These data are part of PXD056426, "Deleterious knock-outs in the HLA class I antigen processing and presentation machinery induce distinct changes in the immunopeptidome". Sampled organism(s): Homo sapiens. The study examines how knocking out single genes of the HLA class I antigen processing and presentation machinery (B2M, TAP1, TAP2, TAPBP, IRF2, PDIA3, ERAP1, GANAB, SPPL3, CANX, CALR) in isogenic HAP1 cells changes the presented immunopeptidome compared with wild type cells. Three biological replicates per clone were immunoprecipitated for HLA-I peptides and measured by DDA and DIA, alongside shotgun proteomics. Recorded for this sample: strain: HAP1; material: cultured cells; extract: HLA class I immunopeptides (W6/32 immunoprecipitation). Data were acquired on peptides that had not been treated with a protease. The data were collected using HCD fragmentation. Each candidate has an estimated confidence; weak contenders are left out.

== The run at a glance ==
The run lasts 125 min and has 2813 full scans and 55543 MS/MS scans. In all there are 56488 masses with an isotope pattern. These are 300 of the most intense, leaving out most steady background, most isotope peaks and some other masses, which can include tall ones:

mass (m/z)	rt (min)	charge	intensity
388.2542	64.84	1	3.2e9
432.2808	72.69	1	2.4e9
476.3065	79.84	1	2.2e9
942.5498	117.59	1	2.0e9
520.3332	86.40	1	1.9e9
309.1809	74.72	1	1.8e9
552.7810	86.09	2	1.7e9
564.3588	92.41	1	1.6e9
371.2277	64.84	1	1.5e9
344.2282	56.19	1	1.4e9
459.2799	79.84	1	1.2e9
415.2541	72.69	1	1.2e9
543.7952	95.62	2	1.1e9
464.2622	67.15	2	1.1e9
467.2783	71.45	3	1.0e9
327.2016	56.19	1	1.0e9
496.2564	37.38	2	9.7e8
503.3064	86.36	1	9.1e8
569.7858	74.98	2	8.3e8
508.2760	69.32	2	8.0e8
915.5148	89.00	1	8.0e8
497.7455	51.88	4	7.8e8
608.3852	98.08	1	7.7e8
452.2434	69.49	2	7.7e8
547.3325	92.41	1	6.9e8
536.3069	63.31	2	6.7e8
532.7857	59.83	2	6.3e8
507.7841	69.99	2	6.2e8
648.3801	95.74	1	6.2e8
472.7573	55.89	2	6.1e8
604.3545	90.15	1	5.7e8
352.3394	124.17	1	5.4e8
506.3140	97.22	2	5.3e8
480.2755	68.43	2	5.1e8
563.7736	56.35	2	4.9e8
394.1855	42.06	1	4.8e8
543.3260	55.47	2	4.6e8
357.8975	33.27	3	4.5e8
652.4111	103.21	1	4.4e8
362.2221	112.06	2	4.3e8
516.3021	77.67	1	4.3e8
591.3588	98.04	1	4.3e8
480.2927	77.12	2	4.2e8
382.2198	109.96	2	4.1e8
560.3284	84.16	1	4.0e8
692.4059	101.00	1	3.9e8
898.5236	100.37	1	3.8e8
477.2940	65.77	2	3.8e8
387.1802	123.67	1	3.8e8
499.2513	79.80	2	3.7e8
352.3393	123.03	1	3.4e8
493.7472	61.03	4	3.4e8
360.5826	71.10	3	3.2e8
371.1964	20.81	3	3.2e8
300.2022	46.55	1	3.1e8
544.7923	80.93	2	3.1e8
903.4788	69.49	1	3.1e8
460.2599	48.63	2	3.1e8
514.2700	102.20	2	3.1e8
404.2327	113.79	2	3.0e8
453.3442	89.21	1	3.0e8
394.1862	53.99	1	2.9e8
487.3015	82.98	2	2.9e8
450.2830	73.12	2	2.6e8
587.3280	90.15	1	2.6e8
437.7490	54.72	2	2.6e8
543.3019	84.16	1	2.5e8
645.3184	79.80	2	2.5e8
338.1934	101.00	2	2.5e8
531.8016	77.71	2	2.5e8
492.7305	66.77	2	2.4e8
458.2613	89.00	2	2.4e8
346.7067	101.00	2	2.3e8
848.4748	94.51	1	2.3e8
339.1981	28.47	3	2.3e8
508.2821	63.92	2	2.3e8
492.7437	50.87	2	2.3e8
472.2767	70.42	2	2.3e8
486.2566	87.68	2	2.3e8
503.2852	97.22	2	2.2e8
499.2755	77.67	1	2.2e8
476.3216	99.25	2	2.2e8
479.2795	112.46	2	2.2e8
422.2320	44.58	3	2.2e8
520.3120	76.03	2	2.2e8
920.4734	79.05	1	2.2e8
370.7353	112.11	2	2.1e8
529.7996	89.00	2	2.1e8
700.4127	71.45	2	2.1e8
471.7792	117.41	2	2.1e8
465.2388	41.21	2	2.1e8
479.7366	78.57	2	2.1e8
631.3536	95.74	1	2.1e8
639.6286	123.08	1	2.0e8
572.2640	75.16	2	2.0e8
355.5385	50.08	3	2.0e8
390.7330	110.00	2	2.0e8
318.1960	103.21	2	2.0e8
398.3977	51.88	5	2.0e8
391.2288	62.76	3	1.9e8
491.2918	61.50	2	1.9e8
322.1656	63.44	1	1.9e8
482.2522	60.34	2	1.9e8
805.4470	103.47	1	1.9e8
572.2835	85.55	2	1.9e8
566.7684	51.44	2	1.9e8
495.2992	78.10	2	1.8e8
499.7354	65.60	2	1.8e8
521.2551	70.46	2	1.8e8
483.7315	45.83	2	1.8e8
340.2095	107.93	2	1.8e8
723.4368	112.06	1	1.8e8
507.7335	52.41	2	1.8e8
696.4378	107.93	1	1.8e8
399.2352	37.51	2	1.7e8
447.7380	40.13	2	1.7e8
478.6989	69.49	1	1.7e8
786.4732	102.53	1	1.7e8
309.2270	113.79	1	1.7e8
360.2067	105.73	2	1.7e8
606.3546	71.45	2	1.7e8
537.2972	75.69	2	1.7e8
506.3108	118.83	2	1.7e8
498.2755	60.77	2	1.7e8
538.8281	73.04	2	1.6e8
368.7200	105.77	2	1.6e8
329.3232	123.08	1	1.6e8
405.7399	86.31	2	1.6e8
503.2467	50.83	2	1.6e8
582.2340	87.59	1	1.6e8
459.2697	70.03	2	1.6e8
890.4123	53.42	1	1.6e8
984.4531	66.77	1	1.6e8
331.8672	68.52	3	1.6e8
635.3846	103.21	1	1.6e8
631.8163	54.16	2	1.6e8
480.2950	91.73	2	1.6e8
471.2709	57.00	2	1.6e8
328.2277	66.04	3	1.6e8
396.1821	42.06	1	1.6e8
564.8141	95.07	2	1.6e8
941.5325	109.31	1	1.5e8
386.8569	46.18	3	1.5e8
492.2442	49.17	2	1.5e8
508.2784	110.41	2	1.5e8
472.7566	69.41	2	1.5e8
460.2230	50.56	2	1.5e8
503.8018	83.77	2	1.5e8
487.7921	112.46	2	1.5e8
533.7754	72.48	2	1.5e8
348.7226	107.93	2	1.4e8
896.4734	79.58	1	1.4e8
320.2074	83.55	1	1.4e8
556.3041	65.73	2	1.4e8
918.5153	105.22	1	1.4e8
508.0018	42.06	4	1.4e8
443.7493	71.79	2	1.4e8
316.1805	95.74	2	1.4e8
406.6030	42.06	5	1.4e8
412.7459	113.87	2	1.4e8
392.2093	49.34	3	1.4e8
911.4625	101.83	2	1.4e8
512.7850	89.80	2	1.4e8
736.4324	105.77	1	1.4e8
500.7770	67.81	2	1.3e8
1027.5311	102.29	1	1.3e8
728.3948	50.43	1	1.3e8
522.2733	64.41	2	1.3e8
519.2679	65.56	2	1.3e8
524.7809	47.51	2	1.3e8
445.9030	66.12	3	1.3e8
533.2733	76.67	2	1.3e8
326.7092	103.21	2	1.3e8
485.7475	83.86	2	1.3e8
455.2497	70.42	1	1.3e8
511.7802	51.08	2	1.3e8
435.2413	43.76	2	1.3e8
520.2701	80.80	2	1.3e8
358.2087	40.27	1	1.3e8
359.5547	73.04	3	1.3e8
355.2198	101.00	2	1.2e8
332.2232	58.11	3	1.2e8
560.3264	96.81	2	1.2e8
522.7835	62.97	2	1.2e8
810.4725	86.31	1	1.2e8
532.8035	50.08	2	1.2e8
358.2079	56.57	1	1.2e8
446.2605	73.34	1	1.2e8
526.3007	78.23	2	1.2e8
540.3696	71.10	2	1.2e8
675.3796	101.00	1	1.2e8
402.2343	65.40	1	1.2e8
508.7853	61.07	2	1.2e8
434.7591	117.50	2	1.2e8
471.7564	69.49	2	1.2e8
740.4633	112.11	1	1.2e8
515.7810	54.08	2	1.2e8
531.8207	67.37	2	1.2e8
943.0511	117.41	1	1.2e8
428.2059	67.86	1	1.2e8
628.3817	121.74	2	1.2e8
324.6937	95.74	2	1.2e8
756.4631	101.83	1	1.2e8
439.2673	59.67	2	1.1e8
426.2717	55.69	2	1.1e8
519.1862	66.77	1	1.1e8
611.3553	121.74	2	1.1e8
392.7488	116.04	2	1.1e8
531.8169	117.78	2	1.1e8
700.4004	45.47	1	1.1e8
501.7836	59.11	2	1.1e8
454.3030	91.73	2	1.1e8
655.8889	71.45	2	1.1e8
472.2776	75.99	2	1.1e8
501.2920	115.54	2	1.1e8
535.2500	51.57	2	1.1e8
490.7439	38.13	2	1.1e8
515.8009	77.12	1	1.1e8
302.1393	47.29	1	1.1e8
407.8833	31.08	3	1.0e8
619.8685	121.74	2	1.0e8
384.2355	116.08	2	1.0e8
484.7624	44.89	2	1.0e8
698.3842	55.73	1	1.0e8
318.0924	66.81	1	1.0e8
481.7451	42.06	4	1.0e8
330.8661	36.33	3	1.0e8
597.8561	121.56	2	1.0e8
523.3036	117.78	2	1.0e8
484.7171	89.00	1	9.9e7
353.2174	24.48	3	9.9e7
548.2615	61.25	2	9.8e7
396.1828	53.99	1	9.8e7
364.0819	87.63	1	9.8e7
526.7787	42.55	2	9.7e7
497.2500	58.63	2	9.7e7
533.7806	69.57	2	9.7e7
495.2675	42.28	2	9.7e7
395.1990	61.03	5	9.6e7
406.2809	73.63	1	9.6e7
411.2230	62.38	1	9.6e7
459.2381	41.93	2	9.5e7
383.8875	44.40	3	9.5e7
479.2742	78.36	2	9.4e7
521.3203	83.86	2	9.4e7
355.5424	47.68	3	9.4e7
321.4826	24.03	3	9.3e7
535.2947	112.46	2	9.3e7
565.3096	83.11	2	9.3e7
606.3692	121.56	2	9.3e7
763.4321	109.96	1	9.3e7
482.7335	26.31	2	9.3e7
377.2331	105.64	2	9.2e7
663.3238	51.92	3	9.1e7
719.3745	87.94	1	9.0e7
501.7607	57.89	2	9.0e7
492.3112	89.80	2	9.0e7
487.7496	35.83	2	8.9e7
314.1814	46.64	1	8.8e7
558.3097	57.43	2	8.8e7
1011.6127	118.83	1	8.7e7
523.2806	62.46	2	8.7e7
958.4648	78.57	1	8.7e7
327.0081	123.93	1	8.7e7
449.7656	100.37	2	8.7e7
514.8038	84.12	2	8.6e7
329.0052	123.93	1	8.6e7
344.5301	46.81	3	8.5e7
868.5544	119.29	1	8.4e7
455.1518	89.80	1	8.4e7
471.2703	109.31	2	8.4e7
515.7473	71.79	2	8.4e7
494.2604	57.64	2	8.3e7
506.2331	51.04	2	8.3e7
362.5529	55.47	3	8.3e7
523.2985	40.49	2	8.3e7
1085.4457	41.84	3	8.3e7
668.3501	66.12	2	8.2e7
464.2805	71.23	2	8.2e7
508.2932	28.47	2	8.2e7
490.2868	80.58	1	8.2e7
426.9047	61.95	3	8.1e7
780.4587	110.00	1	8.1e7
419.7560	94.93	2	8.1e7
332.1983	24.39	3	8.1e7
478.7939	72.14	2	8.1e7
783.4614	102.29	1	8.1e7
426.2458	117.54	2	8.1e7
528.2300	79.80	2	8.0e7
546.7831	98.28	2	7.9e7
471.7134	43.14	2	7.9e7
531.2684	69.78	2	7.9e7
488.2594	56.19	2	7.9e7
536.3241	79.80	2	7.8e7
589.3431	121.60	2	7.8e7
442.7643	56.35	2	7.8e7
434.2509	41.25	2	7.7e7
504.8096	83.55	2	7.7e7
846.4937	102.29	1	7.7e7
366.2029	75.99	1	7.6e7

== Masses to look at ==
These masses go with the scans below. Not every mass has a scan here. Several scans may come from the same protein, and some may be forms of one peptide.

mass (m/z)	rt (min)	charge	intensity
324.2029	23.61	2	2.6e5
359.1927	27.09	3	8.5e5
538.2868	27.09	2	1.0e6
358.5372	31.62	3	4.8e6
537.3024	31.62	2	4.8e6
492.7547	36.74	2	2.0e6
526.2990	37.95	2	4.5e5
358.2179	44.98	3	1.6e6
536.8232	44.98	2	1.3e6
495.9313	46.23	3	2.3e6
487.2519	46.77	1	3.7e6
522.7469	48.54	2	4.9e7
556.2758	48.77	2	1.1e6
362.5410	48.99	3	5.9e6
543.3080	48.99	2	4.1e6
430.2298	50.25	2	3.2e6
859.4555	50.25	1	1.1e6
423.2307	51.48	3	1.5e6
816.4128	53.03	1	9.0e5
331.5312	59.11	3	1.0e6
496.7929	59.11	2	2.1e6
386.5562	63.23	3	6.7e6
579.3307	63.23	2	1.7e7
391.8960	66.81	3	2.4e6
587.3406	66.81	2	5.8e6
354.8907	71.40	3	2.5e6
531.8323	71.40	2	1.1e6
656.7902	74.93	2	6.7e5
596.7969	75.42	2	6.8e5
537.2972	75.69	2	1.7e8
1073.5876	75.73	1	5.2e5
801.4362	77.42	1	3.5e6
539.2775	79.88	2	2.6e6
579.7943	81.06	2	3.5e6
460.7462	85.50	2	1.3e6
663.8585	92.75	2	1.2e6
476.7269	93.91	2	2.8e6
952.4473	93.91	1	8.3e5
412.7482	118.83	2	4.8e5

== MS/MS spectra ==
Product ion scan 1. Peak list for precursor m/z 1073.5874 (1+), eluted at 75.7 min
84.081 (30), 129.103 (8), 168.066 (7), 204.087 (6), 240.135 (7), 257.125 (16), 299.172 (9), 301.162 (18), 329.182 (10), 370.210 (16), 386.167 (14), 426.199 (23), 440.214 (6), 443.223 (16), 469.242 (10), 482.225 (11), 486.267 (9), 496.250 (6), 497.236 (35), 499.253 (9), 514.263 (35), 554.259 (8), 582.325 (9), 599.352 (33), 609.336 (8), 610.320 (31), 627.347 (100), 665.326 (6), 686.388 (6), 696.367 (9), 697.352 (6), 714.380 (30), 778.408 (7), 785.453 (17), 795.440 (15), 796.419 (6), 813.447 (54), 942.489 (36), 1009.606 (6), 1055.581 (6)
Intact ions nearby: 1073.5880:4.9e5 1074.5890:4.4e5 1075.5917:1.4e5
Fragment assignments: 329.182 [b3] | 443.223 [b4] | 514.263 [b5] | 627.347 [b6] | 714.380 [b7] | 813.447 [b8] | 942.489 [b9] | 496.250 [b5-H2O] | 497.236 [b5-NH3] | 609.336 [b6-H2O] | 610.320 [b6-NH3] | 696.367 [b7-H2O] | 697.352 [b7-NH3] | 795.440 [b8-H2O] | 796.419 [b8-NH3] | 486.267 [a5] | 599.352 [a6] | 686.388 [a7] | 785.453 [a8] | 1055.581 [p-H2O] | 257.125 [internal ANA] | 299.172 [internal NAI] | 370.210 [internal ANAI] | 386.167 [internal EANA] | 84.081 [K-NH3 immonium]
Proposed sequence: KEANAISVEL
Match probability: 0.99

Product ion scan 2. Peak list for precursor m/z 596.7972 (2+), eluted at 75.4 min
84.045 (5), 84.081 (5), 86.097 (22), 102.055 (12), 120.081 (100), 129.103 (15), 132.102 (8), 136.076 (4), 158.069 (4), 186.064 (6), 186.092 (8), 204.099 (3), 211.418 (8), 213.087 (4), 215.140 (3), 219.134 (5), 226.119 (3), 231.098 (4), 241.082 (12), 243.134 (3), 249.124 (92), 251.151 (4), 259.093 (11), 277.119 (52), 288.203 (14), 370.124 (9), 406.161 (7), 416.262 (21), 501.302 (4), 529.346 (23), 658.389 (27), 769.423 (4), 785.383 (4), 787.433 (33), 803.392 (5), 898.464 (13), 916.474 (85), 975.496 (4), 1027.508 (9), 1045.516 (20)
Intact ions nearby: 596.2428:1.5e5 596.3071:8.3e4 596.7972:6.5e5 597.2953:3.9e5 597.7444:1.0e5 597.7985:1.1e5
Fragment assignments: 132.102 [y1] | 288.203 [y2] | 416.262 [y3] | 529.346 [y4] | 658.389 [y5] | 787.433 [y6] | 916.474 [y7] | 1045.516 [y8] | 277.119 [b2] | 406.161 [b3] | 769.423 [y6-H2O] | 898.464 [y7-H2O] | 1027.508 [y8-H2O] | 249.124 [a2] | 215.140 [internal EL-CO] | 231.098 [internal EE-CO] | 241.082 [internal EE-H2O] | 243.134 [internal EL] | 259.093 [internal EE] | 84.045 [E-H2O immonium] | 86.097 [L/I immonium] | 102.055 [E immonium] | 120.081 [F immonium]
Proposed sequence: FEEEELQRL
Match probability: 0.99

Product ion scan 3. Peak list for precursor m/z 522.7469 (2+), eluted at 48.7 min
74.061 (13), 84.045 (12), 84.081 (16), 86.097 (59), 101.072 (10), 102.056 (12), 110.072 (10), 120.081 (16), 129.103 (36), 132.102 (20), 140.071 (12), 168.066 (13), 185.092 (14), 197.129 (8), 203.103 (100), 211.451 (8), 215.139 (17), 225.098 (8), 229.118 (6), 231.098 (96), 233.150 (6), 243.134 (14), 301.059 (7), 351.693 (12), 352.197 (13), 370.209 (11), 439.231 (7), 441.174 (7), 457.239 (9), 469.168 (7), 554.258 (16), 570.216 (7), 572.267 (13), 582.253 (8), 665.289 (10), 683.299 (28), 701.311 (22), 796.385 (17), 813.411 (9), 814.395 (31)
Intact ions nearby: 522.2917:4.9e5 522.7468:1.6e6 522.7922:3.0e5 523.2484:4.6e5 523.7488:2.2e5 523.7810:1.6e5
Fragment assignments: 132.102 [y1] | 233.150 [y2] | 370.209 [y3] | 457.239 [y4] | 572.267 [y5] | 701.311 [y6] | 814.395 [y7] | 231.098 [b2] | 215.139 [y2-H2O] | 352.197 [y3-H2O] | 439.231 [y4-H2O] | 554.258 [y5-H2O] | 683.299 [y6-H2O] | 796.385 [y7-H2O] | 74.061 [a1] | 203.103 [a2] | 225.098 [internal SH] | 243.134 [internal EI] | 441.174 [internal DSHT] | 469.168 [internal EDSH] | 84.045 [E-H2O immonium] | 86.097 [L/I immonium] | 102.056 [E immonium] | 110.072 [H immonium]
Proposed sequence: TEIEDSHTL
Match probability: 0.99

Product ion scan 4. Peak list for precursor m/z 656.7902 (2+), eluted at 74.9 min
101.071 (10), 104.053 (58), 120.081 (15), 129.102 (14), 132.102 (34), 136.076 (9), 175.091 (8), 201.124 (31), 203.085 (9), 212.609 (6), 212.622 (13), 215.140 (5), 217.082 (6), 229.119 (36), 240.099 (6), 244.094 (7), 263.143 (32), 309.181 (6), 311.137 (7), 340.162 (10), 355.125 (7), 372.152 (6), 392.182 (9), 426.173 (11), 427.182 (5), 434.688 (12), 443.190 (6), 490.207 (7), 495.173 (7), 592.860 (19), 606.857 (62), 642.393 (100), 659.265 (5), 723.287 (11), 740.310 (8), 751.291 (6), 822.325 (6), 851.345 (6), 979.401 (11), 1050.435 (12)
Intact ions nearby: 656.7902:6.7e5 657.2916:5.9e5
Fragment assignments: 132.102 [y1] | 263.143 [y2] | 229.119 [b2] | 392.182 [b3] | 723.287 [b6] | 851.345 [b7] | 979.401 [b8] | 1050.435 [b9] | 201.124 [a2] | 372.152 [internal DQQ] | 443.190 [internal DQQA] | 495.173 [internal YSED] | 101.071 [Q immonium] | 104.053 [M immonium] | 136.076 [Y immonium]
Proposed sequence: VEYSEDQQAML
Match probability: 0.99

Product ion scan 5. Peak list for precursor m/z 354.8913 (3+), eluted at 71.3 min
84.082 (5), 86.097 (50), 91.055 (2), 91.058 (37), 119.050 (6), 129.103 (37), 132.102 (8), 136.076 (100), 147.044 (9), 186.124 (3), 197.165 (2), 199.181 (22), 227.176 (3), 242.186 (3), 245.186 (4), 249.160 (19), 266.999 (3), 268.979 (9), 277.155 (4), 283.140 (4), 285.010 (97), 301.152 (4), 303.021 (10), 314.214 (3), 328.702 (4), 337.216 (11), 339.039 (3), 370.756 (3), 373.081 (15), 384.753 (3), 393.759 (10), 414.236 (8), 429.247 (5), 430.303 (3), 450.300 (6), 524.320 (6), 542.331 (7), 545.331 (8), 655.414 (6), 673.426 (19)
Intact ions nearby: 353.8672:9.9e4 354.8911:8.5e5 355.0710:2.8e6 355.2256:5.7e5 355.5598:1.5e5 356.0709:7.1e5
Fragment assignments: 132.102 [y1] | 245.186 [y2] | 430.303 [y4] | 545.331 [y5] | 673.426 [y6] | 337.216 [y6++] | 393.759 [y7++] | 450.300 [y8++] | 277.155 [b2] | 227.176 [y2-H2O] | 655.414 [y6-H2O] | 328.702 [y6-NH3++] | 384.753 [y7-H2O++] | 249.160 [a2] | 186.124 [internal GK] | 242.186 [internal IK] | 301.152 [internal KDG] | 414.236 [internal IKDG] | 429.247 [internal KDGK] | 84.082 [K-NH3 immonium] | 86.097 [L/I immonium] | 136.076 [Y immonium]
Proposed sequence: YLIKDGKLI
Match probability: 0.99

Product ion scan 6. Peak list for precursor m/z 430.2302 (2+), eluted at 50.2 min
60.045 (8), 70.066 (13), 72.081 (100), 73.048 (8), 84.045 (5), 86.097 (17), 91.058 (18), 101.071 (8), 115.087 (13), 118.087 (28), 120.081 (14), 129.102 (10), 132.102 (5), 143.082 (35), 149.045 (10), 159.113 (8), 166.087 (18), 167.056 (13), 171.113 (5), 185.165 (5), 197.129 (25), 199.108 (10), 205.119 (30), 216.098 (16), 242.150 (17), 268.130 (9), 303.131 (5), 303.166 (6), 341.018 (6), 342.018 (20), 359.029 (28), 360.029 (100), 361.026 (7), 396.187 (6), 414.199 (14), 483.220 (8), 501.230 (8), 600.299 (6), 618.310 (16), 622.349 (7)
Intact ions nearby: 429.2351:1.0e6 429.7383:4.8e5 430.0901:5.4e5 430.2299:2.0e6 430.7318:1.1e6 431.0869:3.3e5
Fragment assignments: 118.087 [y1] | 205.119 [y2] | 618.310 [y6] | 143.082 [b2] | 242.150 [b3] | 600.299 [y6-H2O] | 115.087 [a2] | 303.131 [internal SQS] | 414.199 [internal PTSQ] | 501.230 [internal PTSQS] | 60.045 [S immonium] | 70.066 [P immonium] | 72.081 [V immonium] | 84.045 [Q-NH3 immonium] | 101.071 [Q immonium]
Proposed sequence: AAVPTSQSV
Match probability: 0.95

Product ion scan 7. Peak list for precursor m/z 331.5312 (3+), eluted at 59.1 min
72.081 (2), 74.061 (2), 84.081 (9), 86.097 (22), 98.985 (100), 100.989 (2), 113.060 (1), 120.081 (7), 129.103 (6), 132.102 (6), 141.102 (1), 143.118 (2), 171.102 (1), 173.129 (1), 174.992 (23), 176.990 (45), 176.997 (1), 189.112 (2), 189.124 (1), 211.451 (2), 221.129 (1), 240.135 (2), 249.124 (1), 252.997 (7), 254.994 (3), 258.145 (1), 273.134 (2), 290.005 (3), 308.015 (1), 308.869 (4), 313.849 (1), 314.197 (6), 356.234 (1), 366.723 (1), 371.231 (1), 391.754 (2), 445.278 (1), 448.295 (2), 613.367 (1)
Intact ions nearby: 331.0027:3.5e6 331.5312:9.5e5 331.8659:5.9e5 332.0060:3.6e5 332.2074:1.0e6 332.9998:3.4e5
Fragment assignments: 132.102 [y1] | 189.124 [y2] | 258.145 [b2] | 371.231 [b3] | 240.135 [b2-H2O] | 74.061 [T immonium] | 84.081 [K-NH3 immonium] | 86.097 [L/I immonium] | 120.081 [F immonium]
Proposed sequence: KELGKFTGL
Match probability: 0.90

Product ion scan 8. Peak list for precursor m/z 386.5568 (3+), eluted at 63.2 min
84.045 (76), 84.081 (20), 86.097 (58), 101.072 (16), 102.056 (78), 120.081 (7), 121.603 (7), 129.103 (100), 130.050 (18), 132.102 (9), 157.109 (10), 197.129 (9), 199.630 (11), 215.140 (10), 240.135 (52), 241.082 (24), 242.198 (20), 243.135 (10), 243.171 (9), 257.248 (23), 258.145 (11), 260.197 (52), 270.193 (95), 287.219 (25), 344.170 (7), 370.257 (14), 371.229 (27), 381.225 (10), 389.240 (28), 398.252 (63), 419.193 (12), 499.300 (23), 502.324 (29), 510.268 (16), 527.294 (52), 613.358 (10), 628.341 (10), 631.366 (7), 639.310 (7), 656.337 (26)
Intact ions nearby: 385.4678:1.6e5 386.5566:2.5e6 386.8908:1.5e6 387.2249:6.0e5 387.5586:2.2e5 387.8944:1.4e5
Fragment assignments: 132.102 [y1] | 260.197 [y2] | 389.240 [y3] | 502.324 [y4] | 631.366 [y5] | 270.193 [b2] | 398.252 [b3] | 199.630 [b3++] | 527.294 [b4] | 656.337 [b5] | 243.171 [y2-NH3] | 371.229 [y3-H2O] | 613.358 [y5-H2O] | 381.225 [b3-NH3] | 510.268 [b4-NH3] | 639.310 [b5-NH3] | 242.198 [a2] | 370.257 [a3] | 499.300 [a4] | 628.341 [a5] | 215.140 [internal EL-CO] | 240.135 [internal EK-H2O] | 243.135 [internal EL] | 258.145 [internal EK] | 84.045 [E-H2O immonium] | 84.081 [K-NH3 immonium] | 86.097 [L/I immonium] | 101.072 [Q immonium] | 102.056 [E immonium]
Proposed sequence: RLQEELEKL
Match probability: 0.99

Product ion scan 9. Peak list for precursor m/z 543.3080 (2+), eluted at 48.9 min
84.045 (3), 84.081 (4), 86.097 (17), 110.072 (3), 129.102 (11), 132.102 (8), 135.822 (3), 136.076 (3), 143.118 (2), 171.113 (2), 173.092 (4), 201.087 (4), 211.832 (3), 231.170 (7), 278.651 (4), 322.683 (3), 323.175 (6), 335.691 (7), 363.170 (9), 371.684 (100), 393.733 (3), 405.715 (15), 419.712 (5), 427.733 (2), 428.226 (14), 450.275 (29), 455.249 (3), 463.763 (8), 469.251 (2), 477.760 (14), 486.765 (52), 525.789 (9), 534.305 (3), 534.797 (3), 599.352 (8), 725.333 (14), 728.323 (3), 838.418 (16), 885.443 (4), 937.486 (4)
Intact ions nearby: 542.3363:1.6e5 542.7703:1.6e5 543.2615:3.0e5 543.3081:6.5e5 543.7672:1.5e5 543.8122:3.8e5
Fragment assignments: 132.102 [y1] | 231.170 [y2] | 450.275 [y7++] | 371.684 [b6++] | 428.226 [b7++] | 477.760 [b8++] | 725.333 [b6-NH3] | 363.170 [b6-NH3++] | 838.418 [b7-NH3] | 419.712 [b7-NH3++] | 937.486 [b8-NH3] | 469.251 [b8-NH3++] | 534.305 [p-H2O++] | 534.797 [p-NH3++] | 84.045 [E-H2O immonium] | 86.097 [L/I immonium]
Proposed sequence: GERRQDIVL
Match probability: 0.98

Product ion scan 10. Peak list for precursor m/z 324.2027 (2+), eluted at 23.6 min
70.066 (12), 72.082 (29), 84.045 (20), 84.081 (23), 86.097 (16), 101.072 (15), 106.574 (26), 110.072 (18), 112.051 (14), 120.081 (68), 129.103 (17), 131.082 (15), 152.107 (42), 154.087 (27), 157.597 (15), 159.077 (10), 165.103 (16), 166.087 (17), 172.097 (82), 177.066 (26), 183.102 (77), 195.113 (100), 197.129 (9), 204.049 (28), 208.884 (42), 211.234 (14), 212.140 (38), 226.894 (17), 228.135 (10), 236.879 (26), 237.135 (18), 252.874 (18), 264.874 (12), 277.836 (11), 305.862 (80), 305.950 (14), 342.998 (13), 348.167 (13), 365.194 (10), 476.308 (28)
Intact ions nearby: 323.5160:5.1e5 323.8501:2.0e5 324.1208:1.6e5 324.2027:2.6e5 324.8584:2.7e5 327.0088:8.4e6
Fragment assignments: no ion series assigned
Proposed sequence: unidentified

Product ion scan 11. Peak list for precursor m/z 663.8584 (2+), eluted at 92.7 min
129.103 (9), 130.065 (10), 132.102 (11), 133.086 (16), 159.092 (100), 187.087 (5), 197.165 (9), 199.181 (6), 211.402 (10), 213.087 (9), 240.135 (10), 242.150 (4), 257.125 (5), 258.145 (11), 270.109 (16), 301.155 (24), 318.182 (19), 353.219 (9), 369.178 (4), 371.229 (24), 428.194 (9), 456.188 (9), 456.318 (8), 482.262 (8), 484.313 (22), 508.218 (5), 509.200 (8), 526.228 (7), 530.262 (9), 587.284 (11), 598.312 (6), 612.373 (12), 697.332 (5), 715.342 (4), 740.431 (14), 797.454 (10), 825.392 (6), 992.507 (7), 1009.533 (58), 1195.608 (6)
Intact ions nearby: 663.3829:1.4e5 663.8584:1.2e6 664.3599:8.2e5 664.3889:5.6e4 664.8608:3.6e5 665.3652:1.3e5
Fragment assignments: 132.102 [y1] | 318.182 [y2] | 530.262 [y4] | 587.284 [y5] | 715.342 [y6] | 258.145 [b2] | 371.229 [b3] | 484.313 [b4] | 612.373 [b5] | 740.431 [b6] | 797.454 [b7] | 1009.533 [b9] | 1195.608 [b10] | 598.312 [b10++] | 697.332 [y6-H2O] | 825.392 [y7-H2O] | 240.135 [b2-H2O] | 353.219 [b3-H2O] | 992.507 [b9-NH3] | 456.318 [a4] | 213.087 [internal PD] | 242.150 [internal IQ] | 257.125 [internal QQ] | 270.109 [internal GPD] | 456.188 [internal GPDW] | 159.092 [W immonium]
Proposed sequence: KEIIQQGPDWL
Match probability: 0.99

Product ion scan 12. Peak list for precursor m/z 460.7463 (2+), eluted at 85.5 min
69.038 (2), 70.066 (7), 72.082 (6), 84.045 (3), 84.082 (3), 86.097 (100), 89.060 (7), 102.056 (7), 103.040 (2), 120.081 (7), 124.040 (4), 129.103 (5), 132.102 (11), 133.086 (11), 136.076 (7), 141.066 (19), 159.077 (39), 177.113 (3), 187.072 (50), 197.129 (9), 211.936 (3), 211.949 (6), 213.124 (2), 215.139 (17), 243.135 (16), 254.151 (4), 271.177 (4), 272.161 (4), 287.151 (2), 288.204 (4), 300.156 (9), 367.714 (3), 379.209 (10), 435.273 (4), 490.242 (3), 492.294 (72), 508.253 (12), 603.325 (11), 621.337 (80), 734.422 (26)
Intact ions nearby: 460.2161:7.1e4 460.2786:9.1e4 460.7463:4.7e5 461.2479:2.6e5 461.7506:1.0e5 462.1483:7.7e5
Fragment assignments: 132.102 [y1] | 288.204 [y2] | 435.273 [y3] | 492.294 [y4] | 621.337 [y5] | 734.422 [y6] | 367.714 [y6++] | 187.072 [b2] | 300.156 [b3] | 271.177 [y2-NH3] | 603.325 [y5-H2O] | 159.077 [a2] | 272.161 [a3] | 215.139 [internal EI-CO] | 243.135 [internal EI] | 490.242 [internal EGFR] | 84.045 [E-H2O immonium] | 86.097 [L/I immonium] | 102.056 [E immonium] | 120.081 [F immonium]
Proposed sequence: GEIEGFRL
Match probability: 0.98

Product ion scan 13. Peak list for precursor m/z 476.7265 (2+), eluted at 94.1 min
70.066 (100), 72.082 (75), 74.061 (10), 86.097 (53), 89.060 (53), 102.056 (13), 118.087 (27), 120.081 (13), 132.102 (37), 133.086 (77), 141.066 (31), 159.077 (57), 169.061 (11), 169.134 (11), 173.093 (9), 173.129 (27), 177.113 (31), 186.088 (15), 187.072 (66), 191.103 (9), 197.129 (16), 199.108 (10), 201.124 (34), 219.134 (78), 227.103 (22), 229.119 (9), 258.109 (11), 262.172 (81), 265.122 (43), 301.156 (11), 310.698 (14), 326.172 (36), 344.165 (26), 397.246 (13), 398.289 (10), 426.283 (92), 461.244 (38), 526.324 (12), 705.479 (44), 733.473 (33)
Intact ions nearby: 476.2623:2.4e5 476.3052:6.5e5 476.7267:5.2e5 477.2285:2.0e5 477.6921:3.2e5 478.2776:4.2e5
Fragment assignments: 118.087 [y1] | 265.122 [y2] | 461.244 [y4] | 187.072 [b2] | 258.109 [b3] | 201.124 [y2-CH4SO] | 397.246 [y4-CH4SO] | 169.061 [b2-H2O] | 159.077 [a2] | 344.165 [internal PVM(+15.99)] | 70.066 [P immonium] | 72.082 [V immonium] | 102.056 [E immonium] | 120.081 [F immonium]
Proposed sequence: GEASFPVM(+15.99)V
Match probability: 0.99

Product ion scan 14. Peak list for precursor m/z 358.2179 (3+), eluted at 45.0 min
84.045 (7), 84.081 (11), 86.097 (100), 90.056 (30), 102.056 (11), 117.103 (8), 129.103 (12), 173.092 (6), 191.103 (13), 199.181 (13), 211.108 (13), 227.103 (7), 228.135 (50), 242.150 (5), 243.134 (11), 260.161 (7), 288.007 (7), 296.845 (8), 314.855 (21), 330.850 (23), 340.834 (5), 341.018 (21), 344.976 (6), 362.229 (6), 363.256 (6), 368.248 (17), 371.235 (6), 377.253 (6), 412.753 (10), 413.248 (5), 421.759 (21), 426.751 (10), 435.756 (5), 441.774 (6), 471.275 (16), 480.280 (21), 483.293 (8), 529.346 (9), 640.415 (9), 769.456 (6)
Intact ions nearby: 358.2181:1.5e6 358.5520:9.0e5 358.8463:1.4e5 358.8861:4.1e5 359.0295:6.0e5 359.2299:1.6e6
Fragment assignments: 90.056 [y1] | 191.103 [y2] | 480.280 [y8++] | 640.415 [b5] | 377.253 [b6++] | 441.774 [b7++] | 173.092 [y2-H2O] | 471.275 [y8-H2O++] | 368.248 [b6-H2O++] | 483.293 [b8-H2O++] | 199.181 [a2] | 243.134 [internal LE] | 84.045 [E-H2O immonium] | 84.081 [K-NH3 immonium] | 86.097 [L/I immonium] | 102.056 [E immonium]
Proposed sequence: LLREKLETA
Match probability: 0.90
Also possible: IKRELELTA, probability 0.10

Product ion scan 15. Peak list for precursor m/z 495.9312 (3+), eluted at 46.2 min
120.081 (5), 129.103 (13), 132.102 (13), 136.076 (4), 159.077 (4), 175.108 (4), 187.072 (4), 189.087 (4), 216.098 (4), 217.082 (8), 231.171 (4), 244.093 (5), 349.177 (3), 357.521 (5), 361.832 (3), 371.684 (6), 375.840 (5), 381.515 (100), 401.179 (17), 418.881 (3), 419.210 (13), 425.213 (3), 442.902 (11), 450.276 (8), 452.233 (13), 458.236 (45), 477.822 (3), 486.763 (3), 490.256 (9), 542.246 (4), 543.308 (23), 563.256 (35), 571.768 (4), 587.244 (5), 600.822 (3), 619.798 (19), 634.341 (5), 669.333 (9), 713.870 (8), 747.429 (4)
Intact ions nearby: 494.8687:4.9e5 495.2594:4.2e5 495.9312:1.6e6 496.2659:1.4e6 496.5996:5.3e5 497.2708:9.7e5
Compared with scan 9, this peptide measures about 400.17 Da heavier. The peaks in common include scan 9's y1, y2 and y7++. Shifted by that mass, divided by the ion's charge: scan 9's b6++ to 571.768 (b9++ here).
Fragment assignments: 132.102 [y1] | 231.171 [y2] | 450.276 [y7++] | 543.308 [y9++] | 600.822 [y10++] | 401.179 [b3] | 587.244 [b5] | 571.768 [b9++] | 563.256 [b9-NH3++] | 619.798 [b10-NH3++] | 669.333 [b11-NH3++] | 490.256 [p-NH3+++]
Proposed sequence: REDGERRQDIVL
Match probability: 0.99

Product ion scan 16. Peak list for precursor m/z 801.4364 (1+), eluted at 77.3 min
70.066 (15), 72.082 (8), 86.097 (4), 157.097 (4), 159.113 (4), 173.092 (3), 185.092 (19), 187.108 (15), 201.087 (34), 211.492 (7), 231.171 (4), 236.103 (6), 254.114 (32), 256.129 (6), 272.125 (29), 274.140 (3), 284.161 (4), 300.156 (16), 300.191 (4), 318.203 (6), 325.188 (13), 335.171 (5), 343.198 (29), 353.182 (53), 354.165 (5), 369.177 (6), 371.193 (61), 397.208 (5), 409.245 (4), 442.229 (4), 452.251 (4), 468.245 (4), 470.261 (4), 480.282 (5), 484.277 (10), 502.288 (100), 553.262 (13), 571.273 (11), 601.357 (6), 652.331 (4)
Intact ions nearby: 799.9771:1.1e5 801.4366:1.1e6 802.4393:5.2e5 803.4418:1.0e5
Fragment assignments: 231.171 [y2] | 318.203 [y3] | 502.288 [y5] | 601.357 [y6] | 201.087 [b2] | 300.156 [b3] | 397.208 [b4] | 571.273 [b6] | 300.191 [y3-H2O] | 484.277 [y5-H2O] | 553.262 [b6-H2O] | 652.331 [b7-H2O] | 173.092 [a2] | 157.097 [internal PS-CO] | 159.113 [internal SV-CO] | 185.092 [internal PS] | 187.108 [internal SV] | 254.114 [internal PSS-H2O] | 256.129 [internal SSV-H2O] | 272.125 [internal PSS] | 274.140 [internal SSV] | 284.161 [internal VPS] | 371.193 [internal VPSS] | 70.066 [P immonium] | 72.082 [V immonium] | 86.097 [L/I immonium]
Proposed sequence: AEVPSSVI
Match probability: 0.95

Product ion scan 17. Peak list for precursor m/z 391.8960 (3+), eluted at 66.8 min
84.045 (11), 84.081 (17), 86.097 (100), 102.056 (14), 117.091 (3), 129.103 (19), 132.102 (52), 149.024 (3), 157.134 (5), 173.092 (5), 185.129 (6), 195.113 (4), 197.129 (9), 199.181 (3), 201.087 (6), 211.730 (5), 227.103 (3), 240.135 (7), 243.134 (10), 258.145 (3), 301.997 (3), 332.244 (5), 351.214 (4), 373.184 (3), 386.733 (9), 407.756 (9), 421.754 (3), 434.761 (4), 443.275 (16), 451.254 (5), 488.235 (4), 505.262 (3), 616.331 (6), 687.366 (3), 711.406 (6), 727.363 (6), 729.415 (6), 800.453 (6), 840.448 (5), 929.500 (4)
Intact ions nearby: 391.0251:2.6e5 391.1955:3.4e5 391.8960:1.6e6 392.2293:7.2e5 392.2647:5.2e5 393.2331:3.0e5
Fragment assignments: 132.102 [y1] | 258.145 [b2] | 488.235 [b4] | 616.331 [b5] | 729.415 [b6] | 421.754 [b7++] | 243.134 [y2-H2O] | 240.135 [b2-H2O] | 711.406 [b6-H2O] | 157.134 [internal IA-CO] | 173.092 [internal AE-CO] | 185.129 [internal IA] | 201.087 [internal AE] | 84.045 [E-H2O immonium] | 84.081 [K-NH3 immonium] | 86.097 [L/I immonium] | 102.056 [E immonium]
Proposed sequence: KETEKIIAEL
Match probability: 0.99

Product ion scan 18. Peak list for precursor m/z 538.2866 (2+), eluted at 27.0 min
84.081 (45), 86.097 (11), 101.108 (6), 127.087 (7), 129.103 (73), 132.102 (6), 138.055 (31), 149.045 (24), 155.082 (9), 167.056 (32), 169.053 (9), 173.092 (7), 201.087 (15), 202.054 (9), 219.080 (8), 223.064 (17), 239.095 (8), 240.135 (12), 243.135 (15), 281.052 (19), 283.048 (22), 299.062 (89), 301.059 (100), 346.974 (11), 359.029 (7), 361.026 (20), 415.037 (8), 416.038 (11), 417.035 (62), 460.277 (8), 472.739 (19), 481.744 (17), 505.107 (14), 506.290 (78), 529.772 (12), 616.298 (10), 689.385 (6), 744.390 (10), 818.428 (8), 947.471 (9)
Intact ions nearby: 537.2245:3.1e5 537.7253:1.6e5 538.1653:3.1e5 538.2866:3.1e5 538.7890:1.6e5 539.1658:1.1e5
Fragment assignments: 132.102 [y1] | 460.277 [y4] | 689.385 [y7] | 818.428 [y8] | 947.471 [y9] | 616.298 [b6] | 744.390 [b7] | 472.739 [b9++] | 243.135 [y2-H2O] | 240.135 [b2-H2O] | 101.108 [a1] | 529.772 [p-NH3++] | 84.081 [K-NH3 immonium] | 86.097 [L/I immonium]
Proposed sequence: KEESAAKAEL
Match probability: 0.90

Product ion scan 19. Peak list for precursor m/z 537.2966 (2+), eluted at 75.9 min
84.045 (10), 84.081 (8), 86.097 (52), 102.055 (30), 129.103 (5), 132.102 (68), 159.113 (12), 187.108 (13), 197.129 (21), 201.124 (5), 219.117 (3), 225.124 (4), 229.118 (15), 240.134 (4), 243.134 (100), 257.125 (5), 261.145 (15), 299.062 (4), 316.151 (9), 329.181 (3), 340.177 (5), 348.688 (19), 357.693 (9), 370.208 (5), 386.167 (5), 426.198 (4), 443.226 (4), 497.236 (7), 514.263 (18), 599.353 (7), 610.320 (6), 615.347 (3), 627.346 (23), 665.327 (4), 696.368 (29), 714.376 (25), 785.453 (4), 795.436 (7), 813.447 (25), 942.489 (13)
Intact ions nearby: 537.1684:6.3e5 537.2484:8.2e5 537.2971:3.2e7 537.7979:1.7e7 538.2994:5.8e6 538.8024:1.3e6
Same neutral mass as scan 1, in a different charge state and at about the same time. Recurring here: scan 1's b3, b4, b5, b6, b7, b8 and b9.
Fragment assignments: 132.102 [y1] | 261.145 [y2] | 329.181 [b3] | 443.226 [b4] | 514.263 [b5] | 627.346 [b6] | 714.376 [b7] | 357.693 [b7++] | 813.447 [b8] | 942.489 [b9] | 243.134 [y2-H2O] | 240.134 [b2-H2O] | 426.198 [b4-NH3] | 497.236 [b5-NH3] | 610.320 [b6-NH3] | 696.368 [b7-H2O] | 348.688 [b7-H2O++] | 795.436 [b8-H2O] | 599.353 [a6] | 785.453 [a8] | 159.113 [internal SV-CO] | 187.108 [internal SV] | 201.124 [internal IS] | 229.118 [internal VE] | 257.125 [internal ANA] | 316.151 [internal SVE] | 370.208 [internal ANAI] | 386.167 [internal EANA] | 84.045 [E-H2O immonium] | 84.081 [K-NH3 immonium] | 86.097 [L/I immonium] | 102.055 [E immonium]
Proposed sequence: KEANAISVEL
Match probability: 0.99

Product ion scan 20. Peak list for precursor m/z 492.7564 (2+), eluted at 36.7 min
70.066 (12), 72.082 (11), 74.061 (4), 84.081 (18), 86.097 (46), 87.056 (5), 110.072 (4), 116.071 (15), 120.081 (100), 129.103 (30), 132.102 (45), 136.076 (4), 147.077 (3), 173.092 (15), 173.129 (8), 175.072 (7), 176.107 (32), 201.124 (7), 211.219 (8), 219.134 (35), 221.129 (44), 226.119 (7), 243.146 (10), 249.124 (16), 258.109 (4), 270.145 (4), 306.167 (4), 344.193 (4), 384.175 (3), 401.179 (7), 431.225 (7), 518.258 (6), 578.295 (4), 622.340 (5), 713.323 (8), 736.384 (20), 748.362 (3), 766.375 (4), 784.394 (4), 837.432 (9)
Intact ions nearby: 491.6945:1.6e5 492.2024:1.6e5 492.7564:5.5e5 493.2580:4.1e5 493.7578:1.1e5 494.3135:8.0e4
Fragment assignments: 132.102 [y1] | 219.134 [y2] | 306.167 [y3] | 622.340 [y6] | 736.384 [y7] | 837.432 [y8] | 249.124 [b2] | 578.295 [b5] | 766.375 [b7] | 201.124 [y2-H2O] | 748.362 [b7-H2O] | 221.129 [a2] | 147.077 [internal SS-CO] | 175.072 [internal SS] | 243.146 [internal NK] | 344.193 [internal TNK] | 431.225 [internal TNKS] | 74.061 [T immonium] | 84.081 [K-NH3 immonium] | 86.097 [L/I immonium] | 87.056 [N immonium] | 120.081 [F immonium]
Proposed sequence: FTNKSTSSL
Match probability: 0.99

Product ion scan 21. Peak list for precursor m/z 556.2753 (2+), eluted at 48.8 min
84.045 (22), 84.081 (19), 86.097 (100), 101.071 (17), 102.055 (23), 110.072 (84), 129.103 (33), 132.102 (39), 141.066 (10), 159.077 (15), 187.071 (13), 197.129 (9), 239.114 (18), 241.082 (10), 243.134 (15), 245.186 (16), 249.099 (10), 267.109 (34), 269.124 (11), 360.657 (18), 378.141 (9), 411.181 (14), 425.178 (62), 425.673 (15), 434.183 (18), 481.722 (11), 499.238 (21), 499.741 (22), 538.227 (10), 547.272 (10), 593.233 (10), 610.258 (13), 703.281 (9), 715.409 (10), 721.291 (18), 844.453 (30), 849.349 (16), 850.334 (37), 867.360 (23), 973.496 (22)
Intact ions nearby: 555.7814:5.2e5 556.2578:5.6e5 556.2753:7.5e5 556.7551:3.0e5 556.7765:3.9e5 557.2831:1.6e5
Fragment assignments: 132.102 [y1] | 245.186 [y2] | 610.258 [b5] | 867.360 [b7] | 434.183 [b7++] | 241.082 [b2-NH3] | 593.233 [b5-NH3] | 721.291 [b6-NH3] | 360.657 [b6-H2O++] | 849.349 [b7-H2O] | 850.334 [b7-NH3] | 425.178 [b7-H2O++] | 425.673 [b7-NH3++] | 481.722 [b8-H2O++] | 101.071 [a1] | 547.272 [p-H2O++] | 243.134 [internal EL] | 84.045 [E-H2O immonium] | 86.097 [L/I immonium] | 102.055 [E immonium] | 110.072 [H immonium]
Proposed sequence: QEQHSQELL
Match probability: 0.80
Also possible: another sequence or form, probability 0.20

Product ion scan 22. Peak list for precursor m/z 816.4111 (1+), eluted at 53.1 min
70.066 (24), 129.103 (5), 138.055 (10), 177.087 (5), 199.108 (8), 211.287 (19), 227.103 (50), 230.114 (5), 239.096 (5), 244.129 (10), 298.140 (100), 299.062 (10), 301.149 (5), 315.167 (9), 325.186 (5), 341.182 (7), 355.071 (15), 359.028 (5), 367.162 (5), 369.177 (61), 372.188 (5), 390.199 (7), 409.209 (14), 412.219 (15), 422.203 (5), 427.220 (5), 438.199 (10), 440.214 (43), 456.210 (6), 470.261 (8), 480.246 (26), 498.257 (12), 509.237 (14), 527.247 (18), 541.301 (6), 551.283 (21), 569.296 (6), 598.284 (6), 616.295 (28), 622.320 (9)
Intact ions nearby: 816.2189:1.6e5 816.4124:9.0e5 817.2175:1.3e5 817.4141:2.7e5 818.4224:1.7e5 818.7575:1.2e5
Fragment assignments: 177.087 [y2] | 390.199 [y5] | 616.295 [y7] | 427.220 [b4] | 498.257 [b5] | 569.296 [b6] | 230.114 [y3-H2O] | 301.149 [y4-H2O] | 372.188 [y5-H2O] | 598.284 [y7-H2O] | 409.209 [b4-H2O] | 480.246 [b5-H2O] | 551.283 [b6-H2O] | 622.320 [b7-H2O] | 470.261 [a5] | 541.301 [a6] | 298.140 [internal PEA] | 369.177 [internal PEAA] | 440.214 [internal PEAAA] | 527.247 [internal PEAAAS] | 70.066 [P immonium]
Proposed sequence: SLPEAAASA
Match probability: 0.99

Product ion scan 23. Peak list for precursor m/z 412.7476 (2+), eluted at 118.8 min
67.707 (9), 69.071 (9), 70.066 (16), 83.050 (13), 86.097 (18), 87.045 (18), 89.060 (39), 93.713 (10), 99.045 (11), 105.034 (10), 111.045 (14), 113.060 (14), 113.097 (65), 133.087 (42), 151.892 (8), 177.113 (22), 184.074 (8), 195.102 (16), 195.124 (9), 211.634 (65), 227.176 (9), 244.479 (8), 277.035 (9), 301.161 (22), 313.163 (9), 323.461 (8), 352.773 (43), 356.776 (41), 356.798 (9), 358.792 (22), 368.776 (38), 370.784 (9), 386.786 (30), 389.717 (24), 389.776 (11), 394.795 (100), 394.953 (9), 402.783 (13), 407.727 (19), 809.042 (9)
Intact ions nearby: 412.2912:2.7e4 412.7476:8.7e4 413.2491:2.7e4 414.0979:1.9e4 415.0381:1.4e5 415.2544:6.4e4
Fragment assignments: no ion series assigned
Proposed sequence: no peptide assigned

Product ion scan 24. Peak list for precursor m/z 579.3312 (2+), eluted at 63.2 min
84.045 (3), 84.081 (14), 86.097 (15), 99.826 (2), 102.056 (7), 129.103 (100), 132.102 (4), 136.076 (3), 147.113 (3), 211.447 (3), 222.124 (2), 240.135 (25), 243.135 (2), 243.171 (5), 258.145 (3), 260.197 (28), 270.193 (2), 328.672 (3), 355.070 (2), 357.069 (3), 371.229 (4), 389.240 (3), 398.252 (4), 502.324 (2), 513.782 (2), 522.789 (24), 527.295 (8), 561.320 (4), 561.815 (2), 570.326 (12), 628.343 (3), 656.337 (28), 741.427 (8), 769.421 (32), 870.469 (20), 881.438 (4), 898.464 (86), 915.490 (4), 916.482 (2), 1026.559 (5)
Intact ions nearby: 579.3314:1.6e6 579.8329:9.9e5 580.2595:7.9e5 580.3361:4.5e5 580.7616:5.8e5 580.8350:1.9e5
The same neutral mass as scan 8, at another charge and at about the same time. The peaks in common include that scan's b2, b3, b4, b5, y1, y2, y3 and y4.
Fragment assignments: 132.102 [y1] | 260.197 [y2] | 389.240 [y3] | 502.324 [y4] | 270.193 [b2] | 398.252 [b3] | 527.295 [b4] | 656.337 [b5] | 328.672 [b5++] | 769.421 [b6] | 898.464 [b7] | 1026.559 [b8] | 513.782 [b8++] | 243.171 [y2-NH3] | 371.229 [y3-H2O] | 881.438 [b7-NH3] | 628.343 [a5] | 741.427 [a6] | 870.469 [a7] | 570.326 [p-H2O++] | 240.135 [internal EK-H2O] | 243.135 [internal EL] | 258.145 [internal EK] | 84.045 [E-H2O immonium] | 84.081 [K-NH3 immonium] | 86.097 [L/I immonium] | 102.056 [E immonium]
Proposed sequence: RLQEELEKL
Match probability: 0.99

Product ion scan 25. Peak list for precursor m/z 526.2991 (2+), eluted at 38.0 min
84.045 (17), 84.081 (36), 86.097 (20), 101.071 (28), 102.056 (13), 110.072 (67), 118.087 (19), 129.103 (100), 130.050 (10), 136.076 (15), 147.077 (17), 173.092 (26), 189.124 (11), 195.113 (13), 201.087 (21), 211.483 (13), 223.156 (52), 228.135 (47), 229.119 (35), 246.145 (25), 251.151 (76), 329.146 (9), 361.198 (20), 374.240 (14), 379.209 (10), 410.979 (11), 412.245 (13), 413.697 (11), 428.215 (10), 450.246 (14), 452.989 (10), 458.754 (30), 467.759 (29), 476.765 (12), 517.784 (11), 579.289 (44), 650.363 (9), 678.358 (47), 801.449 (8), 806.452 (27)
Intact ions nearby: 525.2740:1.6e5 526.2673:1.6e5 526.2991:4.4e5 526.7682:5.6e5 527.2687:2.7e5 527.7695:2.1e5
Fragment assignments: 118.087 [y1] | 246.145 [y2] | 374.240 [y3] | 801.449 [y7] | 251.151 [b2] | 379.209 [b3] | 450.246 [b4] | 579.289 [b5] | 678.358 [b6] | 806.452 [b7] | 467.759 [b8++] | 228.135 [y2-H2O] | 229.119 [y2-NH3] | 361.198 [b3-H2O] | 458.754 [b8-H2O++] | 223.156 [a2] | 650.363 [a6] | 517.784 [p-NH3++] | 173.092 [internal AE-CO] | 201.087 [internal AE] | 329.146 [internal QAE] | 428.215 [internal QAEV] | 84.045 [E-H2O immonium] | 84.081 [K-NH3 immonium] | 86.097 [L/I immonium] | 101.071 [Q immonium] | 102.056 [E immonium] | 110.072 [H immonium]
Proposed sequence: HLQAEVKQV
Match probability: 0.99

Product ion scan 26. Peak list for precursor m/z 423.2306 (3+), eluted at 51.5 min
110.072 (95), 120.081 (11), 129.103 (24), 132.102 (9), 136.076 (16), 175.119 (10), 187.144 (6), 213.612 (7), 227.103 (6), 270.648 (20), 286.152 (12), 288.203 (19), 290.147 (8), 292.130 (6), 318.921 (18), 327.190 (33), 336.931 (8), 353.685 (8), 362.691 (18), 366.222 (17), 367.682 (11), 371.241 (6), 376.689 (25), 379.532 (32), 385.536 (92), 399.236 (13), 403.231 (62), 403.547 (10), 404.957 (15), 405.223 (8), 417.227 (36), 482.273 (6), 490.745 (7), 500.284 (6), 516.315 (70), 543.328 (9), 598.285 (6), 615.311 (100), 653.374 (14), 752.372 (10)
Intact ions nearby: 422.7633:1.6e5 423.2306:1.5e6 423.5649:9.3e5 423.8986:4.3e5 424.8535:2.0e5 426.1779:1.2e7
Fragment assignments: 132.102 [y1] | 288.203 [y2] | 403.231 [y3] | 516.315 [y4] | 653.374 [y5] | 327.190 [y5++] | 286.152 [b2] | 399.236 [b3] | 500.284 [b4] | 615.311 [b5] | 752.372 [b6] | 376.689 [b6++] | 490.745 [b8++] | 482.273 [b4-H2O] | 598.285 [b5-NH3] | 367.682 [b6-H2O++] | 371.241 [a3] | 417.227 [p-H2O+++] | 110.072 [H immonium]
Proposed sequence: REITDHLDRL
Match probability: 0.99

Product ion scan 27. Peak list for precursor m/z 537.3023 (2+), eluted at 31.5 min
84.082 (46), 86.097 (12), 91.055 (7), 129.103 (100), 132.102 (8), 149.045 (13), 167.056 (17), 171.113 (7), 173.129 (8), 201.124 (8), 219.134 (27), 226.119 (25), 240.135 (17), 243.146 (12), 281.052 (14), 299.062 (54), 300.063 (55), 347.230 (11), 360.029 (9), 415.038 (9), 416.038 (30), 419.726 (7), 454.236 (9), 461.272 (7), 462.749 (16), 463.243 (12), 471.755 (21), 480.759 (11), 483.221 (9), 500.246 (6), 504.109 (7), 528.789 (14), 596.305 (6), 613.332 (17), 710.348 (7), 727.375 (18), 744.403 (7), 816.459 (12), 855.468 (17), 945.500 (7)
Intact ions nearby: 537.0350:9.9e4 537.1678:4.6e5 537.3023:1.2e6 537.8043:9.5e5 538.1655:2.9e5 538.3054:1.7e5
Fragment assignments: 132.102 [y1] | 219.134 [y2] | 347.230 [y3] | 461.272 [y4] | 816.459 [y8] | 945.500 [y9] | 500.246 [b5] | 613.332 [b6] | 727.375 [b7] | 855.468 [b8] | 471.755 [b9++] | 201.124 [y2-H2O] | 240.135 [b2-H2O] | 483.221 [b5-NH3] | 596.305 [b6-NH3] | 710.348 [b7-NH3] | 419.726 [b8-NH3++] | 462.749 [b9-H2O++] | 463.243 [b9-NH3++] | 528.789 [p-NH3++] | 84.082 [K-NH3 immonium] | 86.097 [L/I immonium]
Proposed sequence: KEGANINKSL
Match probability: 0.99

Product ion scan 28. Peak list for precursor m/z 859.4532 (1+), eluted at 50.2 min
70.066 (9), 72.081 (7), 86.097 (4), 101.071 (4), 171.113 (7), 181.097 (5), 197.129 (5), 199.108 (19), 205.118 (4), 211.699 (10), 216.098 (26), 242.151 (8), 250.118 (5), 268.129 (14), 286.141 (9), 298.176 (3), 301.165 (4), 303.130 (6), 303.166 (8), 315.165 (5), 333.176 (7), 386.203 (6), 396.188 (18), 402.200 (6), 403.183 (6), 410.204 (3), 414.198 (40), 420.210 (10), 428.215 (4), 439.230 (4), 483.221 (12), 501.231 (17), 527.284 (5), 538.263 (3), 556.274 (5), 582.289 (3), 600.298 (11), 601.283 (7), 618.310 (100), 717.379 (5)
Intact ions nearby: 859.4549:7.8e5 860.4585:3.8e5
The same neutral mass as scan 6, at another charge and at about the same time. Shared peaks include that scan's b3, y2 and y6.
Fragment assignments: 205.118 [y2] | 333.176 [y3] | 420.210 [y4] | 618.310 [y6] | 717.379 [y7] | 242.151 [b3] | 527.284 [b6] | 315.165 [y3-H2O] | 402.200 [y4-H2O] | 403.183 [y4-NH3] | 600.298 [y6-H2O] | 601.283 [y6-NH3] | 171.113 [internal AV] | 181.097 [internal PT-H2O] | 197.129 [internal VP] | 199.108 [internal PT] | 216.098 [internal SQ] | 268.129 [internal PTS-H2O] | 286.141 [internal PTS] | 298.176 [internal VPT] | 303.130 [internal SQS] | 414.198 [internal PTSQ] | 501.231 [internal PTSQS] | 70.066 [P immonium] | 72.081 [V immonium] | 101.071 [Q immonium]
Proposed sequence: AAVPTSQSV
Match probability: 0.99

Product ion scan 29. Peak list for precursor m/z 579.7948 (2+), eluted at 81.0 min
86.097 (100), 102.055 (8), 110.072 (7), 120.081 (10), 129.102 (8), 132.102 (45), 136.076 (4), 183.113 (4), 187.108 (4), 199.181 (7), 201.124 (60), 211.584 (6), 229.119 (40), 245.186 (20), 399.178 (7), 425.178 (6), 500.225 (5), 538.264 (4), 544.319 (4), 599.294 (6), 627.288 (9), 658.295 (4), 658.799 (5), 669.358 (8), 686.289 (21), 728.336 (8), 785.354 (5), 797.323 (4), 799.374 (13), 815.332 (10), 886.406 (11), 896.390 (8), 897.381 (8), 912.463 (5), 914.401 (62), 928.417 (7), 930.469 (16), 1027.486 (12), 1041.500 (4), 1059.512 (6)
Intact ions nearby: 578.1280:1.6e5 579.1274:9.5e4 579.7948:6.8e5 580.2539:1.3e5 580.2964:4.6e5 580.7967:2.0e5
Fragment assignments: 132.102 [y1] | 245.186 [y2] | 669.358 [y6] | 930.469 [y8] | 1059.512 [y9] | 229.119 [b2] | 627.288 [b5] | 728.336 [b6] | 785.354 [b7] | 914.401 [b8] | 1027.486 [b9] | 912.463 [y8-H2O] | 1041.500 [y9-H2O] | 896.390 [b8-H2O] | 897.381 [b8-NH3] | 201.124 [a2] | 599.294 [a5] | 886.406 [a8] | 399.178 [internal FNH] | 425.178 [internal HTGE] | 500.225 [internal FNHT] | 86.097 [L/I immonium] | 102.055 [E immonium] | 110.072 [H immonium] | 120.081 [F immonium]
Proposed sequence: VEFNHTGELL
Match probability: 0.99

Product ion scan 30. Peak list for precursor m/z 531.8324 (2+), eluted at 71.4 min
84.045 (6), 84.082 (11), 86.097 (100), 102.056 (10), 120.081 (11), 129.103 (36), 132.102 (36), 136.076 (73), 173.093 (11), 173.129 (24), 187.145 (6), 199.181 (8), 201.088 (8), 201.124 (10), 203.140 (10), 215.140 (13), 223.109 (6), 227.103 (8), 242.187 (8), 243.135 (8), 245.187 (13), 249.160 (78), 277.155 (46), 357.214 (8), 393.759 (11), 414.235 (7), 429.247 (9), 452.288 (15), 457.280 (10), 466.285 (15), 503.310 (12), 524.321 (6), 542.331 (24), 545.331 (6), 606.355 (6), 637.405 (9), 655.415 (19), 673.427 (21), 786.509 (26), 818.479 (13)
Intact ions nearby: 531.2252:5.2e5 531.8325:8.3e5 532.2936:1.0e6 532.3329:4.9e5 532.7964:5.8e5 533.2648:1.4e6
Same neutral mass as scan 5, at another charge and at about the same time. Recurring here: that scan's b2, y1, y2, y5, y6 and y7++.
Fragment assignments: 132.102 [y1] | 245.187 [y2] | 545.331 [y5] | 673.427 [y6] | 786.509 [y7] | 393.759 [y7++] | 277.155 [b2] | 818.479 [b7] | 466.285 [b8++] | 655.415 [y6-H2O] | 457.280 [b8-H2O++] | 249.160 [a2] | 242.187 [internal IK] | 357.214 [internal IKD] | 414.235 [internal IKDG] | 429.247 [internal KDGK] | 84.082 [K-NH3 immonium] | 86.097 [L/I immonium] | 136.076 [Y immonium]
Proposed sequence: YLIKDGKLI
Match probability: 0.99

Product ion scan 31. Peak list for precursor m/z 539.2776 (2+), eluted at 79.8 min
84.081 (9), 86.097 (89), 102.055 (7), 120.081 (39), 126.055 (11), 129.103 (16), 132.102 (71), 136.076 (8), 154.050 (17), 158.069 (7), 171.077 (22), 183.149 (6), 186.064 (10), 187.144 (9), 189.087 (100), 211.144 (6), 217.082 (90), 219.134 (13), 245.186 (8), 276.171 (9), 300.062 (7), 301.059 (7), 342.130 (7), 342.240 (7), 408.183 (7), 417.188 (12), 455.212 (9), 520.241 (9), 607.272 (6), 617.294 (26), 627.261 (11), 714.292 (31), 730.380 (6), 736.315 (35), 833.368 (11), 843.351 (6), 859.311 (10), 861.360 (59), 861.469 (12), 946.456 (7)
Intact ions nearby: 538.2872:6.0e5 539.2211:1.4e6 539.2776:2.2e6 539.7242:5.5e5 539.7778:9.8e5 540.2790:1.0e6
Fragment assignments: 132.102 [y1] | 245.186 [y2] | 342.240 [y3] | 861.469 [y7] | 217.082 [b2] | 607.272 [b5] | 736.315 [b6] | 833.368 [b7] | 417.188 [b7++] | 946.456 [b8] | 408.183 [b7-H2O++] | 189.087 [a2] | 183.149 [internal PL-CO] | 211.144 [internal PL] | 276.171 [internal FK] | 342.130 [internal DEP] | 455.212 [internal DEPL] | 520.241 [internal EFKD] | 84.081 [K-NH3 immonium] | 86.097 [L/I immonium] | 102.055 [E immonium] | 120.081 [F immonium]
Proposed sequence: SEFKDEPLL
Match probability: 0.99

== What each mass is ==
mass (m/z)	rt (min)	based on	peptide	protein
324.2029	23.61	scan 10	unlabelled	-
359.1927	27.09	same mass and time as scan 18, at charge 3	KEESAAKAEL	PCNT
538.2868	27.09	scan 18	KEESAAKAEL	PCNT
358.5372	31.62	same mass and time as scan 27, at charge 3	KEGANINKSL	KIF1A (or a close relative)
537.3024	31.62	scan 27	KEGANINKSL	KIF1A (or a close relative)
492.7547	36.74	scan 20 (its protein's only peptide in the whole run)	FTNKSTSSL	FANCM (rests on one peptide)
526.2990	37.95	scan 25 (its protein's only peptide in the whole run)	HLQAEVKQV	KALRN (or a close relative) (rests on one peptide)
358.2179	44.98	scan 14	LLREKLETA	KIF1A
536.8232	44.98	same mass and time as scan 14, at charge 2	LLREKLETA	KIF1A
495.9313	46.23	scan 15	REDGERRQDIVL	KIF1A
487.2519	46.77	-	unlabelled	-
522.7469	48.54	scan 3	TEIEDSHTL	TBRG4
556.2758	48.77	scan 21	QEQHSQELL (uncertain)	TBRG4, if the peptide is right
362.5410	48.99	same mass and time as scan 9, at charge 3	GERRQDIVL	KIF1A
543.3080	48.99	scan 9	GERRQDIVL	KIF1A
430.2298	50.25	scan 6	AAVPTSQSV	ZHX1
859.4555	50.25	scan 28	AAVPTSQSV	ZHX1
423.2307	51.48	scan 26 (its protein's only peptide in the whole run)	REITDHLDRL	NOTCH3 (rests on one peptide)
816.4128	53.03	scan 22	SLPEAAASA	TCAF1
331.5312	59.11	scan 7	KELGKFTGL	DDX54
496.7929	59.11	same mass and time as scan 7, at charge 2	KELGKFTGL	DDX54
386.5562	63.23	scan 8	RLQEELEKL	RRBP1
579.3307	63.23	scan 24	RLQEELEKL	RRBP1
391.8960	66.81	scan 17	KETEKIIAEL	KIF1A
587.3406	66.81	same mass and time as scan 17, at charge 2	KETEKIIAEL	KIF1A
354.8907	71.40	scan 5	YLIKDGKLI	RPL3
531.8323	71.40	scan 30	YLIKDGKLI	RPL3
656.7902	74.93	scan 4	VEYSEDQQAML	KIF1A
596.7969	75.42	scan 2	FEEEELQRL	DDX54
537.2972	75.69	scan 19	KEANAISVEL	KIF1A (or a close relative)
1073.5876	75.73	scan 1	KEANAISVEL	KIF1A (or a close relative)
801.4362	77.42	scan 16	AEVPSSVI	KIF1A
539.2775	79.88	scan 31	SEFKDEPLL	PREX2
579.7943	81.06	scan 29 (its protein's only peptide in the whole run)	VEFNHTGELL	PPP2R2C (or a close relative) (rests on one peptide)
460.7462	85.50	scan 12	GEIEGFRL	TGFB1
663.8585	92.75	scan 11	KEIIQQGPDWL	KIF2C
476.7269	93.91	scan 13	GEASFPVM(+15.99)V	TCAF1
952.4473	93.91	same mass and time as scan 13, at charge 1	GEASFPVM(+15.99)V	TCAF1
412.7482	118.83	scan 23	unlabelled	-

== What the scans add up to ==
- Scans 1, 4, 9, 14, 15, 16, 17, 19 and 27: 8 peptides of Kinesin-like protein KIF1A (KIF1A, Q12756). These scans cover residues 266-275, 438-447, 520-531, 734-743, 820-827, 1396-1404 and 1626-1636 of its 1690 residues. 2 of the peptides could also come from a close relative.
- Scans 2 and 7: 2 peptides of ATP-dependent RNA helicase DDX54 (DDX54, Q8TDD1). These scans cover residues 187-195 and 552-560 of its 881 residues.
- Scans 13 and 22: 2 peptides of TRPM8 channel-associated factor 1 (TCAF1, Q9Y4C2). These scans cover residues 33-41 and 560-568 of its 921 residues.